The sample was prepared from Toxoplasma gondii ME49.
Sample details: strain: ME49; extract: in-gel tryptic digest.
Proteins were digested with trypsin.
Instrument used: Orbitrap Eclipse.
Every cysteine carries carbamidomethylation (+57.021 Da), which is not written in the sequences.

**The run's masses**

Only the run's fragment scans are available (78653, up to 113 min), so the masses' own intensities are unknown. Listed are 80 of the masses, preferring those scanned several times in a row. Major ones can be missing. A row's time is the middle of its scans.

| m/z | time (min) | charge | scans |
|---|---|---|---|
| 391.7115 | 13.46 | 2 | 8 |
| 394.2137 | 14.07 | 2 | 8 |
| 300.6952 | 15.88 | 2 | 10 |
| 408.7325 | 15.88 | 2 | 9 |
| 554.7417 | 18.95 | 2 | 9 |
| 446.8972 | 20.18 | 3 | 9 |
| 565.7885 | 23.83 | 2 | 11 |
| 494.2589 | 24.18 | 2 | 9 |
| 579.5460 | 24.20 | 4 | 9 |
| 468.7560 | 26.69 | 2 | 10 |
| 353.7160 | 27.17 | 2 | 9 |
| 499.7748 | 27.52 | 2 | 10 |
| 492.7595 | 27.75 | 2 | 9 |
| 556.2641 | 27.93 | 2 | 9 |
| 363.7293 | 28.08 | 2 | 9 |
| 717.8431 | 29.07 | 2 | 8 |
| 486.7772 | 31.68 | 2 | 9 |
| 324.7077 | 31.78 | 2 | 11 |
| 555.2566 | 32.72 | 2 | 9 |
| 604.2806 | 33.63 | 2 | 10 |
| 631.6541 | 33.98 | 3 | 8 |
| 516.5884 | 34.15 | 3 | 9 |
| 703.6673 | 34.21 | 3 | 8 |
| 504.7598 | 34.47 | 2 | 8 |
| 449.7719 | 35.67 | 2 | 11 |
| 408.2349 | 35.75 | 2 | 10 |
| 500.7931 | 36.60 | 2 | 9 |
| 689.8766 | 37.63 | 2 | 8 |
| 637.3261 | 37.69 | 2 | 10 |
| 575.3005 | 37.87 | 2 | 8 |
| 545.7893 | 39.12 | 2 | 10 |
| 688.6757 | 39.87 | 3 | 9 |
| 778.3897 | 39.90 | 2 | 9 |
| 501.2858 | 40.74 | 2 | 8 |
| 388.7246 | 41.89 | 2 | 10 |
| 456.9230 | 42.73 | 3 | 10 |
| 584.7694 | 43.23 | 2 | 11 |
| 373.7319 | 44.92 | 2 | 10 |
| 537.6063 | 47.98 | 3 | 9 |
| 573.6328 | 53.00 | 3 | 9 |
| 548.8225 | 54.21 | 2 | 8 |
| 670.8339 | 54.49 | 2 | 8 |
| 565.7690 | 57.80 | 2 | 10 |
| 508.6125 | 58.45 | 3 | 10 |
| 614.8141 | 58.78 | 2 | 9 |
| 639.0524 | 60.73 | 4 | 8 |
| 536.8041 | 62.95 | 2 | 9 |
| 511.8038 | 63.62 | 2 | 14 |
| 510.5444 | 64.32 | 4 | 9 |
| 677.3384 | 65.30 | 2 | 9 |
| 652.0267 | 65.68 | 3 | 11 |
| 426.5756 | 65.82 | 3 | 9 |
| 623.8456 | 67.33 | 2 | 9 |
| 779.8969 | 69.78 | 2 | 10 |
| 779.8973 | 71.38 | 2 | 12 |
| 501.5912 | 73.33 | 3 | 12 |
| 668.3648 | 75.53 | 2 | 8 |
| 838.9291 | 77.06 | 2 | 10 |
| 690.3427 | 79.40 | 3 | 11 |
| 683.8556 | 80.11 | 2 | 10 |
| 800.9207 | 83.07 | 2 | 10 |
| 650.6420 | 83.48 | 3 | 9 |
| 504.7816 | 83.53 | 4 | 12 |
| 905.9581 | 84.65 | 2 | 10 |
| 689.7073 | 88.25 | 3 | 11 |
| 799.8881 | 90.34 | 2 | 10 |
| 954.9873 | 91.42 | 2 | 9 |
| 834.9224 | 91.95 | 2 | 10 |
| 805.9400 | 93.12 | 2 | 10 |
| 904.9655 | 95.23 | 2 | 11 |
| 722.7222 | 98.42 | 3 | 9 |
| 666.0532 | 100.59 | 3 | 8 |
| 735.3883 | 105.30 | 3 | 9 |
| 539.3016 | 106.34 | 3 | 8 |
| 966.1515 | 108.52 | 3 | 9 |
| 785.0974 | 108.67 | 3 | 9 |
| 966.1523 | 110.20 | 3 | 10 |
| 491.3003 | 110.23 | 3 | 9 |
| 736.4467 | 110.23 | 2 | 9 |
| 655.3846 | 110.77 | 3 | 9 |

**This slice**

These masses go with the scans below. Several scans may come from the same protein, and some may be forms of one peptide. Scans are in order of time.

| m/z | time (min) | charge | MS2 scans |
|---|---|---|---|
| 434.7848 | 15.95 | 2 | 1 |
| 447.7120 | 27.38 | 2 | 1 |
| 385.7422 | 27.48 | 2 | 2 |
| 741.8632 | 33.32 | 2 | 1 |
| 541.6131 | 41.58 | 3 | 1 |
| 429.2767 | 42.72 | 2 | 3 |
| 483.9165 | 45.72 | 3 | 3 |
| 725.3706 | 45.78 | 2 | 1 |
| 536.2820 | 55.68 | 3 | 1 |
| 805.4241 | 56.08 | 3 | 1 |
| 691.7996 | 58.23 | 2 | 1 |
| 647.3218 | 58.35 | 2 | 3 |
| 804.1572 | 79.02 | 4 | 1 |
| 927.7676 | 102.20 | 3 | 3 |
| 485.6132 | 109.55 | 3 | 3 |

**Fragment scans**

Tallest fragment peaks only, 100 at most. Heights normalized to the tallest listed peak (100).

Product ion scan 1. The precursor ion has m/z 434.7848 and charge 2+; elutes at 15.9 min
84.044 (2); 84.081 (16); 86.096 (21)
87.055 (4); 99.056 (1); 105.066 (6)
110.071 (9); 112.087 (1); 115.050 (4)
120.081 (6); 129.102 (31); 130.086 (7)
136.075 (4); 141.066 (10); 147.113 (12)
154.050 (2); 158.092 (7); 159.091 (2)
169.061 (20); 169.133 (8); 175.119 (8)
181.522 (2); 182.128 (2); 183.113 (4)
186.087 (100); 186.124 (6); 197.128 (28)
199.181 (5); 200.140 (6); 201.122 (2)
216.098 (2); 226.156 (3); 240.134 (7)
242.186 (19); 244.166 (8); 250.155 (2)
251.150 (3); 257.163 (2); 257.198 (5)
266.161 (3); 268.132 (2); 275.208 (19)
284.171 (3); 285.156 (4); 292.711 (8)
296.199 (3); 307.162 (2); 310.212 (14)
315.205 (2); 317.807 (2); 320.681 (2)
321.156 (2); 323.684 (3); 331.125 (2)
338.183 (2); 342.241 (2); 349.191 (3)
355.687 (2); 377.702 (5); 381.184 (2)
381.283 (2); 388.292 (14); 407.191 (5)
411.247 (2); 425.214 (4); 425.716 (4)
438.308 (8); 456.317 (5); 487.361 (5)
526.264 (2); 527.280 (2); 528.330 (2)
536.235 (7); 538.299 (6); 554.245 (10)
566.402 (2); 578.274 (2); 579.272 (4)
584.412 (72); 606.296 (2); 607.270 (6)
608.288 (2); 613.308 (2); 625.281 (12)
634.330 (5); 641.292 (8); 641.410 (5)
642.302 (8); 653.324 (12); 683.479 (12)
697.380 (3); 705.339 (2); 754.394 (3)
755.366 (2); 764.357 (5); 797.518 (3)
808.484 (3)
Likeliest peptide: ANVPVIKK
Conf.: 0.99
From: Pyrophosphate--fructose 6-phosphate 1-phosphotransferase (PFKII, A0A125YKV6)
Peak labels:
  84.081 immonium K-NH3
  86.096 immonium L/I
  87.055 immonium N
  129.102 y_1-H2O
  130.086 y_1-NH3
  147.113 y_1
  158.092 a_2
  169.061 b_2-NH3
  169.133 int(VP-CO)
  186.087 b_2
  197.128 int(VP)
  242.186 int(IK)
  257.163 a_3
  257.198 y_2-H2O
  268.132 b_3-NH3
  275.208 y_2
  285.156 b_3
  292.711 y_5++
  296.199 int(VPV)
  310.212 int(PVI)
  342.241 y_6++
  388.292 y_3
  438.308 int(PVIK)
  487.361 y_4
  584.412 y_5
  683.479 y_6
  797.518 y_7

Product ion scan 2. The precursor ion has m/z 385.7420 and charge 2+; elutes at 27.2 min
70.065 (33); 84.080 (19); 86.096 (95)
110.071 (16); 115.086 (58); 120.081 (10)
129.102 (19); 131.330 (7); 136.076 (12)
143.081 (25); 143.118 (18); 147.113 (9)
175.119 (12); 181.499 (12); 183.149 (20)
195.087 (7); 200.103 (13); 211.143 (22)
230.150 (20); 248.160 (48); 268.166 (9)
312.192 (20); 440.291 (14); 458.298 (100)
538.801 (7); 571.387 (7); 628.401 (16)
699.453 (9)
Likeliest peptide: AAGIPLTK
Conf.: 0.99
From: Pyrophosphate--fructose 6-phosphate 1-phosphotransferase (PFKII, A0A125YKV6)
Peak labels:
  70.065 immonium P
  84.080 immonium K-NH3
  86.096 immonium L/I
  115.086 a_2
  129.102 y_1-H2O
  143.081 b_2
  147.113 y_1
  183.149 int(IP-CO)
  200.103 b_3
  211.143 int(IP)
  230.150 y_2-H2O
  248.160 y_2
  268.166 int(GIP)
  312.192 int(PLT)
  440.291 y_4-H2O
  458.298 y_4
  571.387 y_5
  628.401 y_6

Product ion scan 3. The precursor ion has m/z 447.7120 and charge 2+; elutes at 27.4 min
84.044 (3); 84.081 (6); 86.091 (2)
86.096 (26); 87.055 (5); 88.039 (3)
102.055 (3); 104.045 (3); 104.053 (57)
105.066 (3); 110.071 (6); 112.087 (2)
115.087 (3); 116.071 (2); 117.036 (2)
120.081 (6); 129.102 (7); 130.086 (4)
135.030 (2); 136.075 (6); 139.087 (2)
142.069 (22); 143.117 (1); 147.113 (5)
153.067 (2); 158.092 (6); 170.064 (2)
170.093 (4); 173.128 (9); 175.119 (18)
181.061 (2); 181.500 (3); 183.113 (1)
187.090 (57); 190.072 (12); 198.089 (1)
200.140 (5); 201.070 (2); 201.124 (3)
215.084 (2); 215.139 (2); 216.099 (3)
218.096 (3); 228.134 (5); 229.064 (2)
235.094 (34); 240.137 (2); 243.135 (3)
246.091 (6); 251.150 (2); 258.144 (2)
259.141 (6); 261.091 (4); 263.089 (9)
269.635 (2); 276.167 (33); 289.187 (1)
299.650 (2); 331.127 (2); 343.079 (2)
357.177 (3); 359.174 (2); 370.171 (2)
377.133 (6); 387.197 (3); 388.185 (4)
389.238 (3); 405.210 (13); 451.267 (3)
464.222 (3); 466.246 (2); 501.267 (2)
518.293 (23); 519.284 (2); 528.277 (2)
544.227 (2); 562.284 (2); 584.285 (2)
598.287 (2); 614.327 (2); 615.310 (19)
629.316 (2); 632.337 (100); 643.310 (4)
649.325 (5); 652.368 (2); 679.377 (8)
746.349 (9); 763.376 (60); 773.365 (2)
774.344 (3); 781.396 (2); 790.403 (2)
Likeliest peptide: MMNLETR
Conf.: 0.99
From: Pyrophosphate--fructose 6-phosphate 1-phosphotransferase (PFKII, A0A125YKV6)
Peak labels:
  84.044 immonium E-H2O
  86.096 immonium L/I
  87.055 immonium N
  102.055 immonium E
  104.053 immonium M
  112.087 immonium R-NH3
  158.092 y_1-NH3
  175.119 y_1
  200.140 int(NL-CO)
  215.139 int(LE-CO)
  218.096 int(MN-CO)
  228.134 int(NL)
  235.094 a_2
  243.135 int(LE)
  246.091 int(MN)
  259.141 y_2-NH3
  263.089 b_2
  276.167 y_2
  357.177 int(NLE)
  359.174 int(MNL)
  377.133 b_3
  387.197 y_3-H2O
  388.185 y_3-NH3
  405.210 y_3
  501.267 y_4-NH3
  518.293 y_4
  614.327 y_5-H2O
  615.310 y_5-NH3
  632.337 y_5
  746.349 y_6-NH3
  763.376 y_6

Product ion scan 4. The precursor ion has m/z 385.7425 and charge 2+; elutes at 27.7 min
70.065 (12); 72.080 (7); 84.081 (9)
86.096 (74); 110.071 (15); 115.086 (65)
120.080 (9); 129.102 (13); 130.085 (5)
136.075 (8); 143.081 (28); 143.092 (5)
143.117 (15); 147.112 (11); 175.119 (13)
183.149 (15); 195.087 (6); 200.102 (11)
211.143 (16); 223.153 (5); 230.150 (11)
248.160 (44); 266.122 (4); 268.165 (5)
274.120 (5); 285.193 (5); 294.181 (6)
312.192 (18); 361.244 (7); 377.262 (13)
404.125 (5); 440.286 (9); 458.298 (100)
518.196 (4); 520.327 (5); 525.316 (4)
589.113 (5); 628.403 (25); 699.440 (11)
The same precursor as scan 2. Recurring here: that scan's b_2, b_3, y_1, y_2, y_4 and y_6.
Likeliest peptide: AAGIPLTK
Conf.: 0.99
From: Pyrophosphate--fructose 6-phosphate 1-phosphotransferase (PFKII, A0A125YKV6)
Peak labels:
  70.065 immonium P
  84.081 immonium K-NH3
  86.096 immonium L/I
  115.086 a_2
  129.102 y_1-H2O
  130.085 y_1-NH3
  143.081 b_2
  147.112 y_1
  183.149 int(IP-CO)
  200.102 b_3
  211.143 int(IP)
  230.150 y_2-H2O
  248.160 y_2
  268.165 int(GIP)
  294.181 int(PLT-H2O)
  312.192 int(PLT)
  361.244 y_3
  440.286 y_4-H2O
  458.298 y_4
  628.403 y_6
  699.440 y_7

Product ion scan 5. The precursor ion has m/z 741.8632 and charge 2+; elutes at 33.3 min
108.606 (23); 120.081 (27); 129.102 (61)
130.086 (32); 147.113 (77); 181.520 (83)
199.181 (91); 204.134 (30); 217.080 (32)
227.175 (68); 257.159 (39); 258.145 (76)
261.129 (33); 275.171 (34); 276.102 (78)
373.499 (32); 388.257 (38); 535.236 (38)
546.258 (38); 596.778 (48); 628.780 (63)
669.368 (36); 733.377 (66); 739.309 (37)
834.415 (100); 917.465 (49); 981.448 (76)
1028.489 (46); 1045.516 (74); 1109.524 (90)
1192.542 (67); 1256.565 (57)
Likeliest peptide: LLM(+15.99)QM(+15.99)TESELQK
Conf.: 0.99
From: Pyrophosphate--fructose 6-phosphate 1-phosphotransferase (PFKII, A0A125YKV6)
Peak labels:
  129.102 y_1-H2O
  130.086 y_1-NH3
  147.113 y_1
  199.181 a_2
  217.080 int(ES)
  227.175 b_2
  257.159 y_2-H2O
  258.145 y_2-NH3
  261.129 int(LM(+15.99))
  275.171 y_2
  276.102 int(M(+15.99)Q)
  388.257 y_3
  546.258 y_9-H2O++
  596.778 y_10-CH4SO++
  628.780 y_10++
  733.377 y_6
  834.415 y_7
  981.448 y_8
  1045.516 y_9-CH4SO
  1109.524 y_9
  1256.565 y_10

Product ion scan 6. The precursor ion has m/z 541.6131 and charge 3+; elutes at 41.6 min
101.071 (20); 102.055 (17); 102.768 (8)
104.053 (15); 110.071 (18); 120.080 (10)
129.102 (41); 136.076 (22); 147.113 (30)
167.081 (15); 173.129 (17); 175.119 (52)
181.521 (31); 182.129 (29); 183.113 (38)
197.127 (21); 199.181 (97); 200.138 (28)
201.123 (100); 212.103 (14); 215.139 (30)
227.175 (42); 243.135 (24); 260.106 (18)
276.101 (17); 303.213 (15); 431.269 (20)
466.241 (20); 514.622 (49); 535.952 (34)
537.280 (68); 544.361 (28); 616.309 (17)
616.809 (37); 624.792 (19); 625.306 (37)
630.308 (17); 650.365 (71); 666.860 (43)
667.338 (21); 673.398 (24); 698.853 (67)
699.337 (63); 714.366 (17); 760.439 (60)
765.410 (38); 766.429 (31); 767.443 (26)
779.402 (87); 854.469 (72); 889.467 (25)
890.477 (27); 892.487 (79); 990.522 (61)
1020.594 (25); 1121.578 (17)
Likeliest peptide: LLM(+15.99)QMTESELQKR
Conf.: 0.85
Other candidates: LLMQM(+15.99)TESELQKR (0.15)
From: Pyrophosphate--fructose 6-phosphate 1-phosphotransferase (PFKII, A0A125YKV6)
Peak labels for the leading candidate:
  101.071 immonium Q
  102.055 immonium E
  104.053 immonium M
  175.119 y_1
  199.181 a_2
  227.175 b_2
  303.213 y_2
  431.269 y_3
  544.361 y_4
  616.309 y_10-H2O++
  616.809 y_10-NH3++
  625.306 y_10++
  673.398 y_5
  760.439 y_6
  889.467 y_7
  890.477 y_7 M+1
  990.522 y_8
  1121.578 y_9
Probable co-eluting peptide: QVAGTM(+15.99)KLELAQYR, 3+, precursor 541.96. Ions: y_3 466.241, y_4 537.280, y_5 650.365, y_6 779.402, y_7 892.487

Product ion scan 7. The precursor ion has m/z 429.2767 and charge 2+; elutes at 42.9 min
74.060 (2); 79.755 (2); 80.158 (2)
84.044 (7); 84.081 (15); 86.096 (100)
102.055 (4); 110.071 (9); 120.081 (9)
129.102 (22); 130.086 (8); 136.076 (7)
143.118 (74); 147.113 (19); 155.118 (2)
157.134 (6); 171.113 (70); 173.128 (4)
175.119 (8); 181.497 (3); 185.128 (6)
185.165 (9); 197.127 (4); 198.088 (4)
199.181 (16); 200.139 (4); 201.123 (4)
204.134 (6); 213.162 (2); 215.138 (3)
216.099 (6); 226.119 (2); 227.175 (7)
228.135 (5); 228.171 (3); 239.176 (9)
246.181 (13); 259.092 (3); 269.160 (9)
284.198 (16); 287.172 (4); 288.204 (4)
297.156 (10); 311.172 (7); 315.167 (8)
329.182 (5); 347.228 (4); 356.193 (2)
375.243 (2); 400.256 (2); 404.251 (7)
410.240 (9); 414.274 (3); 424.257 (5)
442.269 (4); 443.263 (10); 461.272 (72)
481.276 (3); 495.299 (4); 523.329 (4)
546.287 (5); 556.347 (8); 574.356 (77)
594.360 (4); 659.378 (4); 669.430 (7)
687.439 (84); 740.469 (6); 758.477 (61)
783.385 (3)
Likeliest peptide: VALLGGTVK
Conf.: 0.99
From: Pyrophosphate--fructose 6-phosphate 1-phosphotransferase (PFKII, A0A125YKV6)
Peak labels:
  74.060 immonium T
  84.081 immonium K-NH3
  86.096 immonium L/I
  129.102 y_1-H2O
  130.086 y_1-NH3
  143.118 a_2
  147.113 y_1
  157.134 int(AL-CO)
  171.113 b_2
  173.128 int(TV-CO)
  185.128 int(AL)
  198.088 int(GGT-H2O)
  199.181 int(LL-CO)
  201.123 int(TV)
  216.099 int(GGT)
  227.175 int(LL)
  228.135 int(LGG)
  228.171 y_2-H2O
  246.181 y_2
  284.198 b_3
  315.167 int(GGTV)
  329.182 int(LGGT)
  347.228 y_3
  404.251 y_4
  443.263 y_5-H2O
  461.272 y_5
  556.347 y_6-H2O
  574.356 y_6
  594.360 b_7-H2O
  669.430 y_7-H2O
  687.439 y_7
  740.469 y_8-H2O
  758.477 y_8

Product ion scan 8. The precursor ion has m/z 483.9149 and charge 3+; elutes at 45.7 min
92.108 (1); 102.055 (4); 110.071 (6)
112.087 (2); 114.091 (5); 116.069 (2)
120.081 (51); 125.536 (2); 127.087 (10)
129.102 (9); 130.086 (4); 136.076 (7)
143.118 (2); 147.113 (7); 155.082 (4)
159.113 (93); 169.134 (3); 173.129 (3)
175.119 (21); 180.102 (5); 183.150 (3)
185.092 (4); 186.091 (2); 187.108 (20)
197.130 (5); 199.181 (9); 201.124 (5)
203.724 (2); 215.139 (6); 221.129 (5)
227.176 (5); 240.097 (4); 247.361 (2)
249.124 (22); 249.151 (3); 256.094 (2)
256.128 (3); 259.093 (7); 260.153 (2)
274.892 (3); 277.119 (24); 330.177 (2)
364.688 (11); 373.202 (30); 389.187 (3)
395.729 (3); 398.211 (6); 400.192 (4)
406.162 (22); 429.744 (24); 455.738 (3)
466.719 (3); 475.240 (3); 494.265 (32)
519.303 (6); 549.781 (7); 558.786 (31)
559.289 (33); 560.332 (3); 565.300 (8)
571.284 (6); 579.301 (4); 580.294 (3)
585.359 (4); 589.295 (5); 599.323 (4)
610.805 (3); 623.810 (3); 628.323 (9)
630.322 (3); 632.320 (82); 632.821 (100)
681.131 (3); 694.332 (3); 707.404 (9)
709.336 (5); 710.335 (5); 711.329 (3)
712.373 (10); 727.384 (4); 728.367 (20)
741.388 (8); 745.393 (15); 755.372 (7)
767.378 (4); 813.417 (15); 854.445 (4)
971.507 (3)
Likeliest peptide: SVFEELPESTRR
Conf.: 0.99
From: Pyrophosphate--fructose 6-phosphate 1-phosphotransferase (PFKII, A0A125YKV6)
Peak labels:
  102.055 immonium E
  112.087 immonium R-NH3
  120.081 immonium F
  159.113 a_2
  175.119 y_1
  187.108 b_2
  249.124 int(FE-CO)
  259.093 int(EE)
  260.153 y_4++
  277.119 int(FE)
  364.688 y_6-NH3++
  373.202 y_6++
  406.162 int(FEE)
  429.744 y_7++
  494.265 y_8++
  519.303 y_4
  549.781 y_9-H2O++
  558.786 y_9++
  559.289 y_9++ M+1
  571.284 int(PESTR)
  623.810 y_10-NH3++
  632.320 y_10++
  632.821 y_10++ M+1
  727.384 y_6-H2O
  728.367 y_6-NH3
  745.393 y_6

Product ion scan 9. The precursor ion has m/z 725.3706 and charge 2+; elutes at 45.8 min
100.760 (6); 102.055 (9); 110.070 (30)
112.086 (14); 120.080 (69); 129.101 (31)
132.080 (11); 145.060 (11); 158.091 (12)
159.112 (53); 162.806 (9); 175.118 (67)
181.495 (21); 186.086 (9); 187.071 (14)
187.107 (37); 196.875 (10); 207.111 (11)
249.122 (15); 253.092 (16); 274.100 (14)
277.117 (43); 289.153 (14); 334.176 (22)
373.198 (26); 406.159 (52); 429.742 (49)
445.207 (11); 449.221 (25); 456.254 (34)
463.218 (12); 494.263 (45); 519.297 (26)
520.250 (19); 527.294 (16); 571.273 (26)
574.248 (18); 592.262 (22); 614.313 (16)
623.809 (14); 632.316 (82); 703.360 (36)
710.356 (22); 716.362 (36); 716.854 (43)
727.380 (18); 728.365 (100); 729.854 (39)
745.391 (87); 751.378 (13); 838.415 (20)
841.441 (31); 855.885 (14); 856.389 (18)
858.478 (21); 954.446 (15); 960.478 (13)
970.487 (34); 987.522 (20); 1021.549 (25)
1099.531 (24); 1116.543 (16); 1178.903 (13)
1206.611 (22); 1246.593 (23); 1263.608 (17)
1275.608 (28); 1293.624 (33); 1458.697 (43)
Same neutral mass as scan 8, in a different charge state and at about the same time. Recurring here: that scan's b_2, y_1, y_4, y_6, y_6++, y_7++, y_8++ and y_10++.
Likeliest peptide: SVFEELPESTRR
Conf.: 0.99
From: Pyrophosphate--fructose 6-phosphate 1-phosphotransferase (PFKII, A0A125YKV6)
Peak labels:
  102.055 immonium E
  112.086 immonium R-NH3
  120.080 immonium F
  158.091 y_1-NH3
  159.112 a_2
  175.118 y_1
  187.107 b_2
  249.122 int(FE-CO)
  277.117 int(FE)
  334.176 b_3
  373.198 y_6++
  406.159 int(FEE)
  429.742 y_7++
  445.207 b_4-H2O
  463.218 b_4
  494.263 y_8++
  519.297 y_4
  574.248 b_5-H2O
  592.262 b_5
  623.809 y_10-NH3++
  632.316 y_10++
  716.362 p-H2O++
  716.854 p-NH3++
  727.380 y_6-H2O
  728.365 y_6-NH3
  745.391 y_6
  841.441 y_7-NH3
  858.478 y_7
  970.487 y_8-NH3
  987.522 y_8
  1099.531 y_9-NH3
  1116.543 y_9
  1246.593 y_10-NH3
  1263.608 y_10
  1275.608 b_11

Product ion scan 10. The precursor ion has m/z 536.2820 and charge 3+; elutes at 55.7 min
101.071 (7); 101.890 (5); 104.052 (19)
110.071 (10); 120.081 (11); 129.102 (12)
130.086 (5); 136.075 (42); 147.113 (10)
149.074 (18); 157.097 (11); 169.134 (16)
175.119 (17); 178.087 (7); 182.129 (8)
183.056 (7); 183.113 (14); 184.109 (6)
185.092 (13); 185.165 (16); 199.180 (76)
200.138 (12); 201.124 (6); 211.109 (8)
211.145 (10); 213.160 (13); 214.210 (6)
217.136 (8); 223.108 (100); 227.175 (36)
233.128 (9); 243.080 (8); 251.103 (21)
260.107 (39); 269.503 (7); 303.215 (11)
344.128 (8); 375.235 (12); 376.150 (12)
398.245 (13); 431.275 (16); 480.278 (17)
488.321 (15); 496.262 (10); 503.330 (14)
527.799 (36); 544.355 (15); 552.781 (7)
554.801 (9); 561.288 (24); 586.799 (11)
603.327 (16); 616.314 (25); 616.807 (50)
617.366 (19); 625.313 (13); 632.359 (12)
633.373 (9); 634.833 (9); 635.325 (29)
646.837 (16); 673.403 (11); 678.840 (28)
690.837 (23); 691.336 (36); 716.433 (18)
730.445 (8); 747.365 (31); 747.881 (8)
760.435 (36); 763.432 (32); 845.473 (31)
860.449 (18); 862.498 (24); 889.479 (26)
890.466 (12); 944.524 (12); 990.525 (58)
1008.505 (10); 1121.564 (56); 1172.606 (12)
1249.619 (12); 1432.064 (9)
Compared with scan 6, this peptide measures about 15.99 Da lighter. Recurring here: scan 6's y_3, y_4, y_5, y_6, y_7, y_8, y_9 and y_10++.
Likeliest peptide: LLMQMTESELQKR
Conf.: 0.99
From: Pyrophosphate--fructose 6-phosphate 1-phosphotransferase (PFKII, A0A125YKV6)
Peak labels:
  101.071 immonium Q
  104.052 immonium M
  175.119 y_1
  199.180 a_2
  227.175 b_2
  303.215 y_2
  431.275 y_3
  544.355 y_4
  552.781 y_9-NH3++
  561.288 y_9++
  616.314 y_10-H2O++
  616.807 y_10-NH3++
  625.313 y_10++
  673.403 y_5
  690.837 y_11++
  691.336 y_11++ M+1
  747.365 y_12++
  760.435 y_6
  889.479 y_7
  990.525 y_8
  1121.564 y_9
  1249.619 y_10

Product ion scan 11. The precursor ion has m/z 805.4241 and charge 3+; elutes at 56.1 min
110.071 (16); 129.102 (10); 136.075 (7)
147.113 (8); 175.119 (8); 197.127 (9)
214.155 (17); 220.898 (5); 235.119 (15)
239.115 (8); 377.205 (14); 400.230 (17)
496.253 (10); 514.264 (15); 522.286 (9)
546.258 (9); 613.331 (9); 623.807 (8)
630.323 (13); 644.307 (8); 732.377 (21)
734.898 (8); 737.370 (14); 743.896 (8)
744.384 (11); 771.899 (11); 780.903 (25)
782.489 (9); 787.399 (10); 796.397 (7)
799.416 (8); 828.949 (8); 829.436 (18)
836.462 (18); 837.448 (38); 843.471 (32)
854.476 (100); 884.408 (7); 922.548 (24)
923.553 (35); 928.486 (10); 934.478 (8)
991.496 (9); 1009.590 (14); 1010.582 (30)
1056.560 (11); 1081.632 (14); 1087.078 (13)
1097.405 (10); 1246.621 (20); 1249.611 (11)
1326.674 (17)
Likeliest peptide: QLLLDRDPHGNVQVAMIHTEK
Conf.: 0.98
From: Pyrophosphate--fructose 6-phosphate 1-phosphotransferase (PFKII, A0A125YKV6)
Peak labels:
  110.071 immonium H
  129.102 y_1-H2O
  147.113 y_1
  214.155 a_2
  235.119 int(PH)
  239.115 int(HT)
  377.205 y_3
  496.253 y_4-H2O
  514.264 y_4
  630.323 b_11++
  732.377 y_13++
  734.898 b_13-H2O++
  743.896 b_13++
  771.899 y_14-H2O++
  780.903 y_14++
  799.416 p-H2O+++
  828.949 b_15++
  829.436 y_7
  836.462 b_7-H2O
  837.448 b_7-NH3
  854.476 b_7
  928.486 y_8
  1056.560 y_9
  1087.078 y_19++
  1326.674 y_12

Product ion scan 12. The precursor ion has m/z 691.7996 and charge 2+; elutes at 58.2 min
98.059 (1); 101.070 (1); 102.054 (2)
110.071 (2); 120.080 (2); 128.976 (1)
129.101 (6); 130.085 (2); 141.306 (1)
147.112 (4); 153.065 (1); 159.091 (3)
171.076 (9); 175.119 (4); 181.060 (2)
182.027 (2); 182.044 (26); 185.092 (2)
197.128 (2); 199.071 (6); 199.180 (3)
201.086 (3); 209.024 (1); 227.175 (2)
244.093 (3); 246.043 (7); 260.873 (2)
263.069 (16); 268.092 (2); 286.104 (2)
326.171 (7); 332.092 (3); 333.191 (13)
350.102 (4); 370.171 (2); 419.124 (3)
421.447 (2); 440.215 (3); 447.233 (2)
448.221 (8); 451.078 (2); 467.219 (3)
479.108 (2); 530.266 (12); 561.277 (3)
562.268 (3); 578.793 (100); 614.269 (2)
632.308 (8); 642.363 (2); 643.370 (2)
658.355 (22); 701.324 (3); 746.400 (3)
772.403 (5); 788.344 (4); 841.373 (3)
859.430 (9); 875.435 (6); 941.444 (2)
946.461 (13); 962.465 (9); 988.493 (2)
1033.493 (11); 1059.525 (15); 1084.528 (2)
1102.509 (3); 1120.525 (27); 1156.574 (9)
Likeliest peptide: DM(+15.99)SSSSNPLDWK
Conf.: 0.99
From: Pyrophosphate--fructose 6-phosphate 1-phosphotransferase (PFKII, A0A125YKV6)
Peak labels:
  129.101 y_1-H2O
  130.085 y_1-NH3
  147.112 y_1
  159.091 immonium W
  199.071 b_2-CH4SO
  263.069 b_2
  286.104 b_3-CH4SO
  326.171 int(PLD)
  332.092 b_3-H2O
  333.191 y_2
  350.102 b_3
  419.124 b_4-H2O
  440.215 int(NPLD)
  448.221 y_3
  658.355 y_5
  772.403 y_6
  859.430 y_7
  946.461 y_8
  1033.493 y_9
  1102.509 y_10-H2O
  1120.525 y_10
Probable co-eluting peptide: LIPPSGQPSLSMR, 2+, precursor 691.88. Ions: y_1 175.119, b_2 227.175, y_8 875.435, y_9 962.465, y_10 1059.525, y_11 1156.574

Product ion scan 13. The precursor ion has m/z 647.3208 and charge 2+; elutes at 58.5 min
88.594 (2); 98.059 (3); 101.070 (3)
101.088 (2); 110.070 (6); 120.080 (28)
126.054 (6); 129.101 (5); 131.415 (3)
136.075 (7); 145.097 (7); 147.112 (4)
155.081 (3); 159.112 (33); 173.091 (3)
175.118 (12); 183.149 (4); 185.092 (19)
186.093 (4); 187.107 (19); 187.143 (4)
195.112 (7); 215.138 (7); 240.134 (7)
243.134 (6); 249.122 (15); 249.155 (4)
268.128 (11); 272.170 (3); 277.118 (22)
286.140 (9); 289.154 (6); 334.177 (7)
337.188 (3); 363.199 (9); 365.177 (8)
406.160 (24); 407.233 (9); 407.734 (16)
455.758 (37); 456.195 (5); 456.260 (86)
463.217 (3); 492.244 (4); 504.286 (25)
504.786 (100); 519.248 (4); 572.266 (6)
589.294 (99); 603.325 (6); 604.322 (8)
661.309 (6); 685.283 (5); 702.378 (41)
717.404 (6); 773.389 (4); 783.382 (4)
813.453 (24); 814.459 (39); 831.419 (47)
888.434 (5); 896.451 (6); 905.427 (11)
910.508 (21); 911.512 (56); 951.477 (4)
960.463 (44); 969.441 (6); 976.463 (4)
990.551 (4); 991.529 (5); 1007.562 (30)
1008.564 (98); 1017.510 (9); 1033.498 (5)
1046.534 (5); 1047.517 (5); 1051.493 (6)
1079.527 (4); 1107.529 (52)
Against scan 8, this peptide measures about 156.10 Da lighter. The peaks in common include that scan's b_2 and y_1. Moved by the same mass: scan 8's y_4 to 363.199 (y_3 here), y_6 to 589.294 (y_5 here).
Likeliest peptide: SVFEELPESTR
Conf.: 0.99
From: Pyrophosphate--fructose 6-phosphate 1-phosphotransferase (PFKII, A0A125YKV6)
Peak labels:
  120.080 immonium F
  159.112 a_2
  175.118 y_1
  187.107 b_2
  334.177 b_3
  363.199 y_3
  406.160 int(FEE)
  463.217 b_4
  492.244 y_4
  519.248 int(FEEL)
  572.266 y_5-NH3
  589.294 y_5
  702.378 y_6
  831.419 y_7
  960.463 y_8
  1107.529 y_9

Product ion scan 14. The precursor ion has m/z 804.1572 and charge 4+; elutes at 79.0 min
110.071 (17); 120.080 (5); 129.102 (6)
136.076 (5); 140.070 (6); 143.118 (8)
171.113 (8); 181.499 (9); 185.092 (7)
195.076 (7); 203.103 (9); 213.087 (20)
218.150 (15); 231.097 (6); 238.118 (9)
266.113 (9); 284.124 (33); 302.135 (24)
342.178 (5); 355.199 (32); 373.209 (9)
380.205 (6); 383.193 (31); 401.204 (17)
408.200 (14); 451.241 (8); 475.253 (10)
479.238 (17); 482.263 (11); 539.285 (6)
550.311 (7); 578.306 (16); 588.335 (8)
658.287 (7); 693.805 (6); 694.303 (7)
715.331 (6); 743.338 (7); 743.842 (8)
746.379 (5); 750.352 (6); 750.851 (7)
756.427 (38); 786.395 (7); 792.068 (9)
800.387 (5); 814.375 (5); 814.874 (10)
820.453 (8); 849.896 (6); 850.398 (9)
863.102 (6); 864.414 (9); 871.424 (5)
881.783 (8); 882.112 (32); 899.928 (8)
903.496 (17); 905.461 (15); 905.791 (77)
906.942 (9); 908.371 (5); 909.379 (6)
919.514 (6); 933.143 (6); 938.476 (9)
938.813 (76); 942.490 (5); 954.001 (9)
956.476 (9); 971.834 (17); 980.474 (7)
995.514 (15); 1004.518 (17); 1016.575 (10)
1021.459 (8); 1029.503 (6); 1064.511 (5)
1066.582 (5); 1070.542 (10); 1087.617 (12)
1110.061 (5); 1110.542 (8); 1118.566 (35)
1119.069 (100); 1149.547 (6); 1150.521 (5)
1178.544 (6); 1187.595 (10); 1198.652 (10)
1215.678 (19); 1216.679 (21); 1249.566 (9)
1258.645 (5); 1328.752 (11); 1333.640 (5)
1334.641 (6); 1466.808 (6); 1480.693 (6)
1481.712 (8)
Likeliest peptide: ETAVVAGAAAHPGAEACNAHIQALFPALGAEAK
Conf.: 0.99
From: Pyrophosphate--fructose 6-phosphate 1-phosphotransferase (PFKII, A0A125YKV6)
Peak labels:
  110.071 immonium H
  120.080 immonium F
  129.102 y_1-H2O
  203.103 a_2
  213.087 b_2-H2O
  218.150 y_2
  231.097 b_2
  284.124 b_3-H2O
  302.135 b_3
  373.209 a_4
  383.193 b_4-H2O
  401.204 b_4
  475.253 y_5
  482.263 b_5-H2O
  539.285 int(PALGAE)
  588.335 y_6
  756.427 y_8
  881.783 y_27+++
  903.496 y_9
  905.461 y_28+++
  938.476 y_29+++
  956.476 b_30+++
  1016.575 y_10
  1087.617 y_11
  1110.061 y_22-NH3++
  1118.566 y_22++
  1198.652 y_12-NH3
  1215.678 y_12
  1216.679 y_12 M+1
  1328.752 y_13

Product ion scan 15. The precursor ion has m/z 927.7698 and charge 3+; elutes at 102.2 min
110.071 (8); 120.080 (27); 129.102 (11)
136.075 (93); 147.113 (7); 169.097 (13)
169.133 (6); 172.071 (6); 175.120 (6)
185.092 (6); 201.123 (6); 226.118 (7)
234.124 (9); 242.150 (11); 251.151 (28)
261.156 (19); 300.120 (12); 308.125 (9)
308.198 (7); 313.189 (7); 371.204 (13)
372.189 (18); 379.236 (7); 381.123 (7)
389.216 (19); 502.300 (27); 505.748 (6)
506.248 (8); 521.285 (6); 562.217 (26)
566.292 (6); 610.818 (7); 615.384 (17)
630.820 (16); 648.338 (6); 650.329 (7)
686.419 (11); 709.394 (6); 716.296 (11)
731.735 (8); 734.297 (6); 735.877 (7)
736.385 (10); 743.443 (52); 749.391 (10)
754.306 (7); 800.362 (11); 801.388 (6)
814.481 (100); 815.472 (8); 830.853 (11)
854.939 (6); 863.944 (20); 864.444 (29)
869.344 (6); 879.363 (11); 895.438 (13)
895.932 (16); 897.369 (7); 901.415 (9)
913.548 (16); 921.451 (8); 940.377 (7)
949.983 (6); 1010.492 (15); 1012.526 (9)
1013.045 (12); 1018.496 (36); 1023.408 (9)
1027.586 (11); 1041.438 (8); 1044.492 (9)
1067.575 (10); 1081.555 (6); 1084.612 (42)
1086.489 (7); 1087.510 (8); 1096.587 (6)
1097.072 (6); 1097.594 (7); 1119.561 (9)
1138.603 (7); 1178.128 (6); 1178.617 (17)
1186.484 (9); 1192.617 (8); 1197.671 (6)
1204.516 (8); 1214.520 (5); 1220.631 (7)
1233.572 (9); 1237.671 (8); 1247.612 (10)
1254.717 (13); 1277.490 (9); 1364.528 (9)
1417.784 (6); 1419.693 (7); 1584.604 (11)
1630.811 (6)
Likeliest peptide: SGYPSDFDATYCYGLGNVAGALIQNK
Conf.: 0.99
From: Pyrophosphate--fructose 6-phosphate 1-phosphotransferase (PFKII, A0A125YKV6)
Peak labels:
  120.080 immonium F
  129.102 y_1-H2O
  136.075 immonium Y
  147.113 y_1
  172.071 int(GN)
  185.092 int(PS)
  242.150 int(IQ)
  261.156 y_2
  300.120 int(PSD)
  308.125 b_3
  308.198 y_5++
  313.189 int(AGAL)
  371.204 y_3-H2O
  372.189 y_3-NH3
  381.123 int(CYG)
  389.216 y_3
  502.300 y_4
  562.217 int(PSDFD)
  615.384 y_5
  686.419 y_6
  709.394 y_14++
  743.443 y_7
  754.306 b_7
  814.481 y_8
  869.344 b_8
  913.548 y_9
  940.377 b_9
  1023.408 b_10-H2O
  1027.586 y_10
  1067.575 y_11-NH3
  1084.612 y_11
  1186.484 b_11-H2O
  1254.717 y_13
  1364.528 b_12
  1417.784 y_14
  1584.604 b_14

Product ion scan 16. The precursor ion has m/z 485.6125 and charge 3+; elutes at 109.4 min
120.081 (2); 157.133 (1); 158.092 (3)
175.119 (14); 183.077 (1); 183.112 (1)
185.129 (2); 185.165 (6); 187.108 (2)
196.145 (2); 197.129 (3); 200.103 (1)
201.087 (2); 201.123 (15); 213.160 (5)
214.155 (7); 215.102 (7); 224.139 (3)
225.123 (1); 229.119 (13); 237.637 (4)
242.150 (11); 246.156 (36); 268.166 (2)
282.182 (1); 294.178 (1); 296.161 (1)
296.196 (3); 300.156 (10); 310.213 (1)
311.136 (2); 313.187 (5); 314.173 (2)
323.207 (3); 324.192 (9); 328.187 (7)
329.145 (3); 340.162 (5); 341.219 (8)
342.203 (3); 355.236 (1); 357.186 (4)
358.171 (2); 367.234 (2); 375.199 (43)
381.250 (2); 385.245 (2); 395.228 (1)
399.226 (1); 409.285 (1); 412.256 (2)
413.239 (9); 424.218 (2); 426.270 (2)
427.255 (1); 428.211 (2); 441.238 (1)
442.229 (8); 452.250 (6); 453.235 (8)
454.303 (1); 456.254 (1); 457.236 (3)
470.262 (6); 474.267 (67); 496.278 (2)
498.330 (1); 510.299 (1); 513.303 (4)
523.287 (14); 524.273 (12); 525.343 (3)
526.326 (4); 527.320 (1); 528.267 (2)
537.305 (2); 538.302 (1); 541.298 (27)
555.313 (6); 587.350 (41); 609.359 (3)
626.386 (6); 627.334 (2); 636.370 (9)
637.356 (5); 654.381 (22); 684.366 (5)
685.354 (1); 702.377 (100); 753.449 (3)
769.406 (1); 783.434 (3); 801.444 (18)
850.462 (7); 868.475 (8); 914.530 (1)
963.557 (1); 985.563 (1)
Likeliest peptide: QLVEALVDLVEAR
Conf.: 0.99
From: Pyrophosphate--fructose 6-phosphate 1-phosphotransferase (PFKII, A0A125YKV6)
Peak labels:
  157.133 int(AL-CO)
  158.092 y_1-NH3
  175.119 y_1
  183.077 int(EA-H2O)
  185.129 int(AL)
  185.165 int(LV-CO)
  187.108 int(VD-CO)
  201.087 int(EA)
  201.123 int(VE-CO)
  213.160 int(LV)
  214.155 a_2
  215.102 int(VD)
  224.139 b_2-H2O
  225.123 b_2-NH3
  229.119 int(VE)
  237.637 y_4++
  242.150 b_2
  246.156 y_2
  294.178 y_5++
  296.161 int(EAL-H2O)
  300.156 int(VEA)
  314.173 int(EAL)
  323.207 b_3-H2O
  324.192 b_3-NH3
  328.187 int(LVD)
  341.219 b_3
  342.203 int(LVE)
  357.186 y_3-H2O
  358.171 y_3-NH3
  375.199 y_3
  399.226 int(ALVD)
  413.239 int(LVEA)
  427.255 int(VDLV)
  452.250 b_4-H2O
  453.235 b_4-NH3
  456.254 y_4-H2O
  457.236 y_4-NH3
  470.262 b_4
  474.267 y_4
  513.303 a_5
  523.287 b_5-H2O
  524.273 b_5-NH3
  541.298 b_5
  587.350 y_5
  626.386 a_6
  636.370 b_6-H2O
  637.356 b_6-NH3
  654.381 b_6
  684.366 y_6-H2O
  685.354 y_6-NH3
  702.377 y_6
  753.449 b_7
  783.434 y_7-H2O
  801.444 y_7
  850.462 b_8-H2O
  868.475 b_8
  914.530 y_8
  963.557 b_9-H2O
  985.563 y_9

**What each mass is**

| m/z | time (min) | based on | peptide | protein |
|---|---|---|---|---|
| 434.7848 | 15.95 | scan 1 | ANVPVIKK | PFKII |
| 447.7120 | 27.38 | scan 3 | MMNLETR | PFKII |
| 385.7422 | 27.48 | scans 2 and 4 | AAGIPLTK | PFKII |
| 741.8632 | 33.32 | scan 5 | LLM(+15.99)QM(+15.99)TESELQK | PFKII |
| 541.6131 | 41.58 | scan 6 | LLM(+15.99)QMTESELQKR (site uncertain) | PFKII |
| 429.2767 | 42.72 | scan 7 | VALLGGTVK | PFKII |
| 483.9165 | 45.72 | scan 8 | SVFEELPESTRR | PFKII |
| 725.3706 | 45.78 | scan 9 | SVFEELPESTRR | PFKII |
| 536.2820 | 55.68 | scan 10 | LLMQMTESELQKR | PFKII |
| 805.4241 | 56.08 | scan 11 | QLLLDRDPHGNVQVAMIHTEK | PFKII |
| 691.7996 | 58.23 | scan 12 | DM(+15.99)SSSSNPLDWK | PFKII |
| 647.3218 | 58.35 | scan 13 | SVFEELPESTR | PFKII |
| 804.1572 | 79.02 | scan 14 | ETAVVAGAAAHPGAEACNAHIQALFPALGAEAK | PFKII |
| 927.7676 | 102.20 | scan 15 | SGYPSDFDATYCYGLGNVAGALIQNK | PFKII |
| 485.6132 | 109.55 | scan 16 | QLVEALVDLVEAR | PFKII |

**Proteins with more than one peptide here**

- Scans 1, 2, 3, 4, 5, 6, 7, 8, 9, 10, 11, 12, 13, 14, 15 and 16: 13 peptides of Pyrophosphate--fructose 6-phosphate 1-phosphotransferase (PFKII, A0A125YKV6). These scans cover residues 344-356, 406-451, 470-495, 505-531, 535-542, 624-656 and 700-708 of its 1225 residues.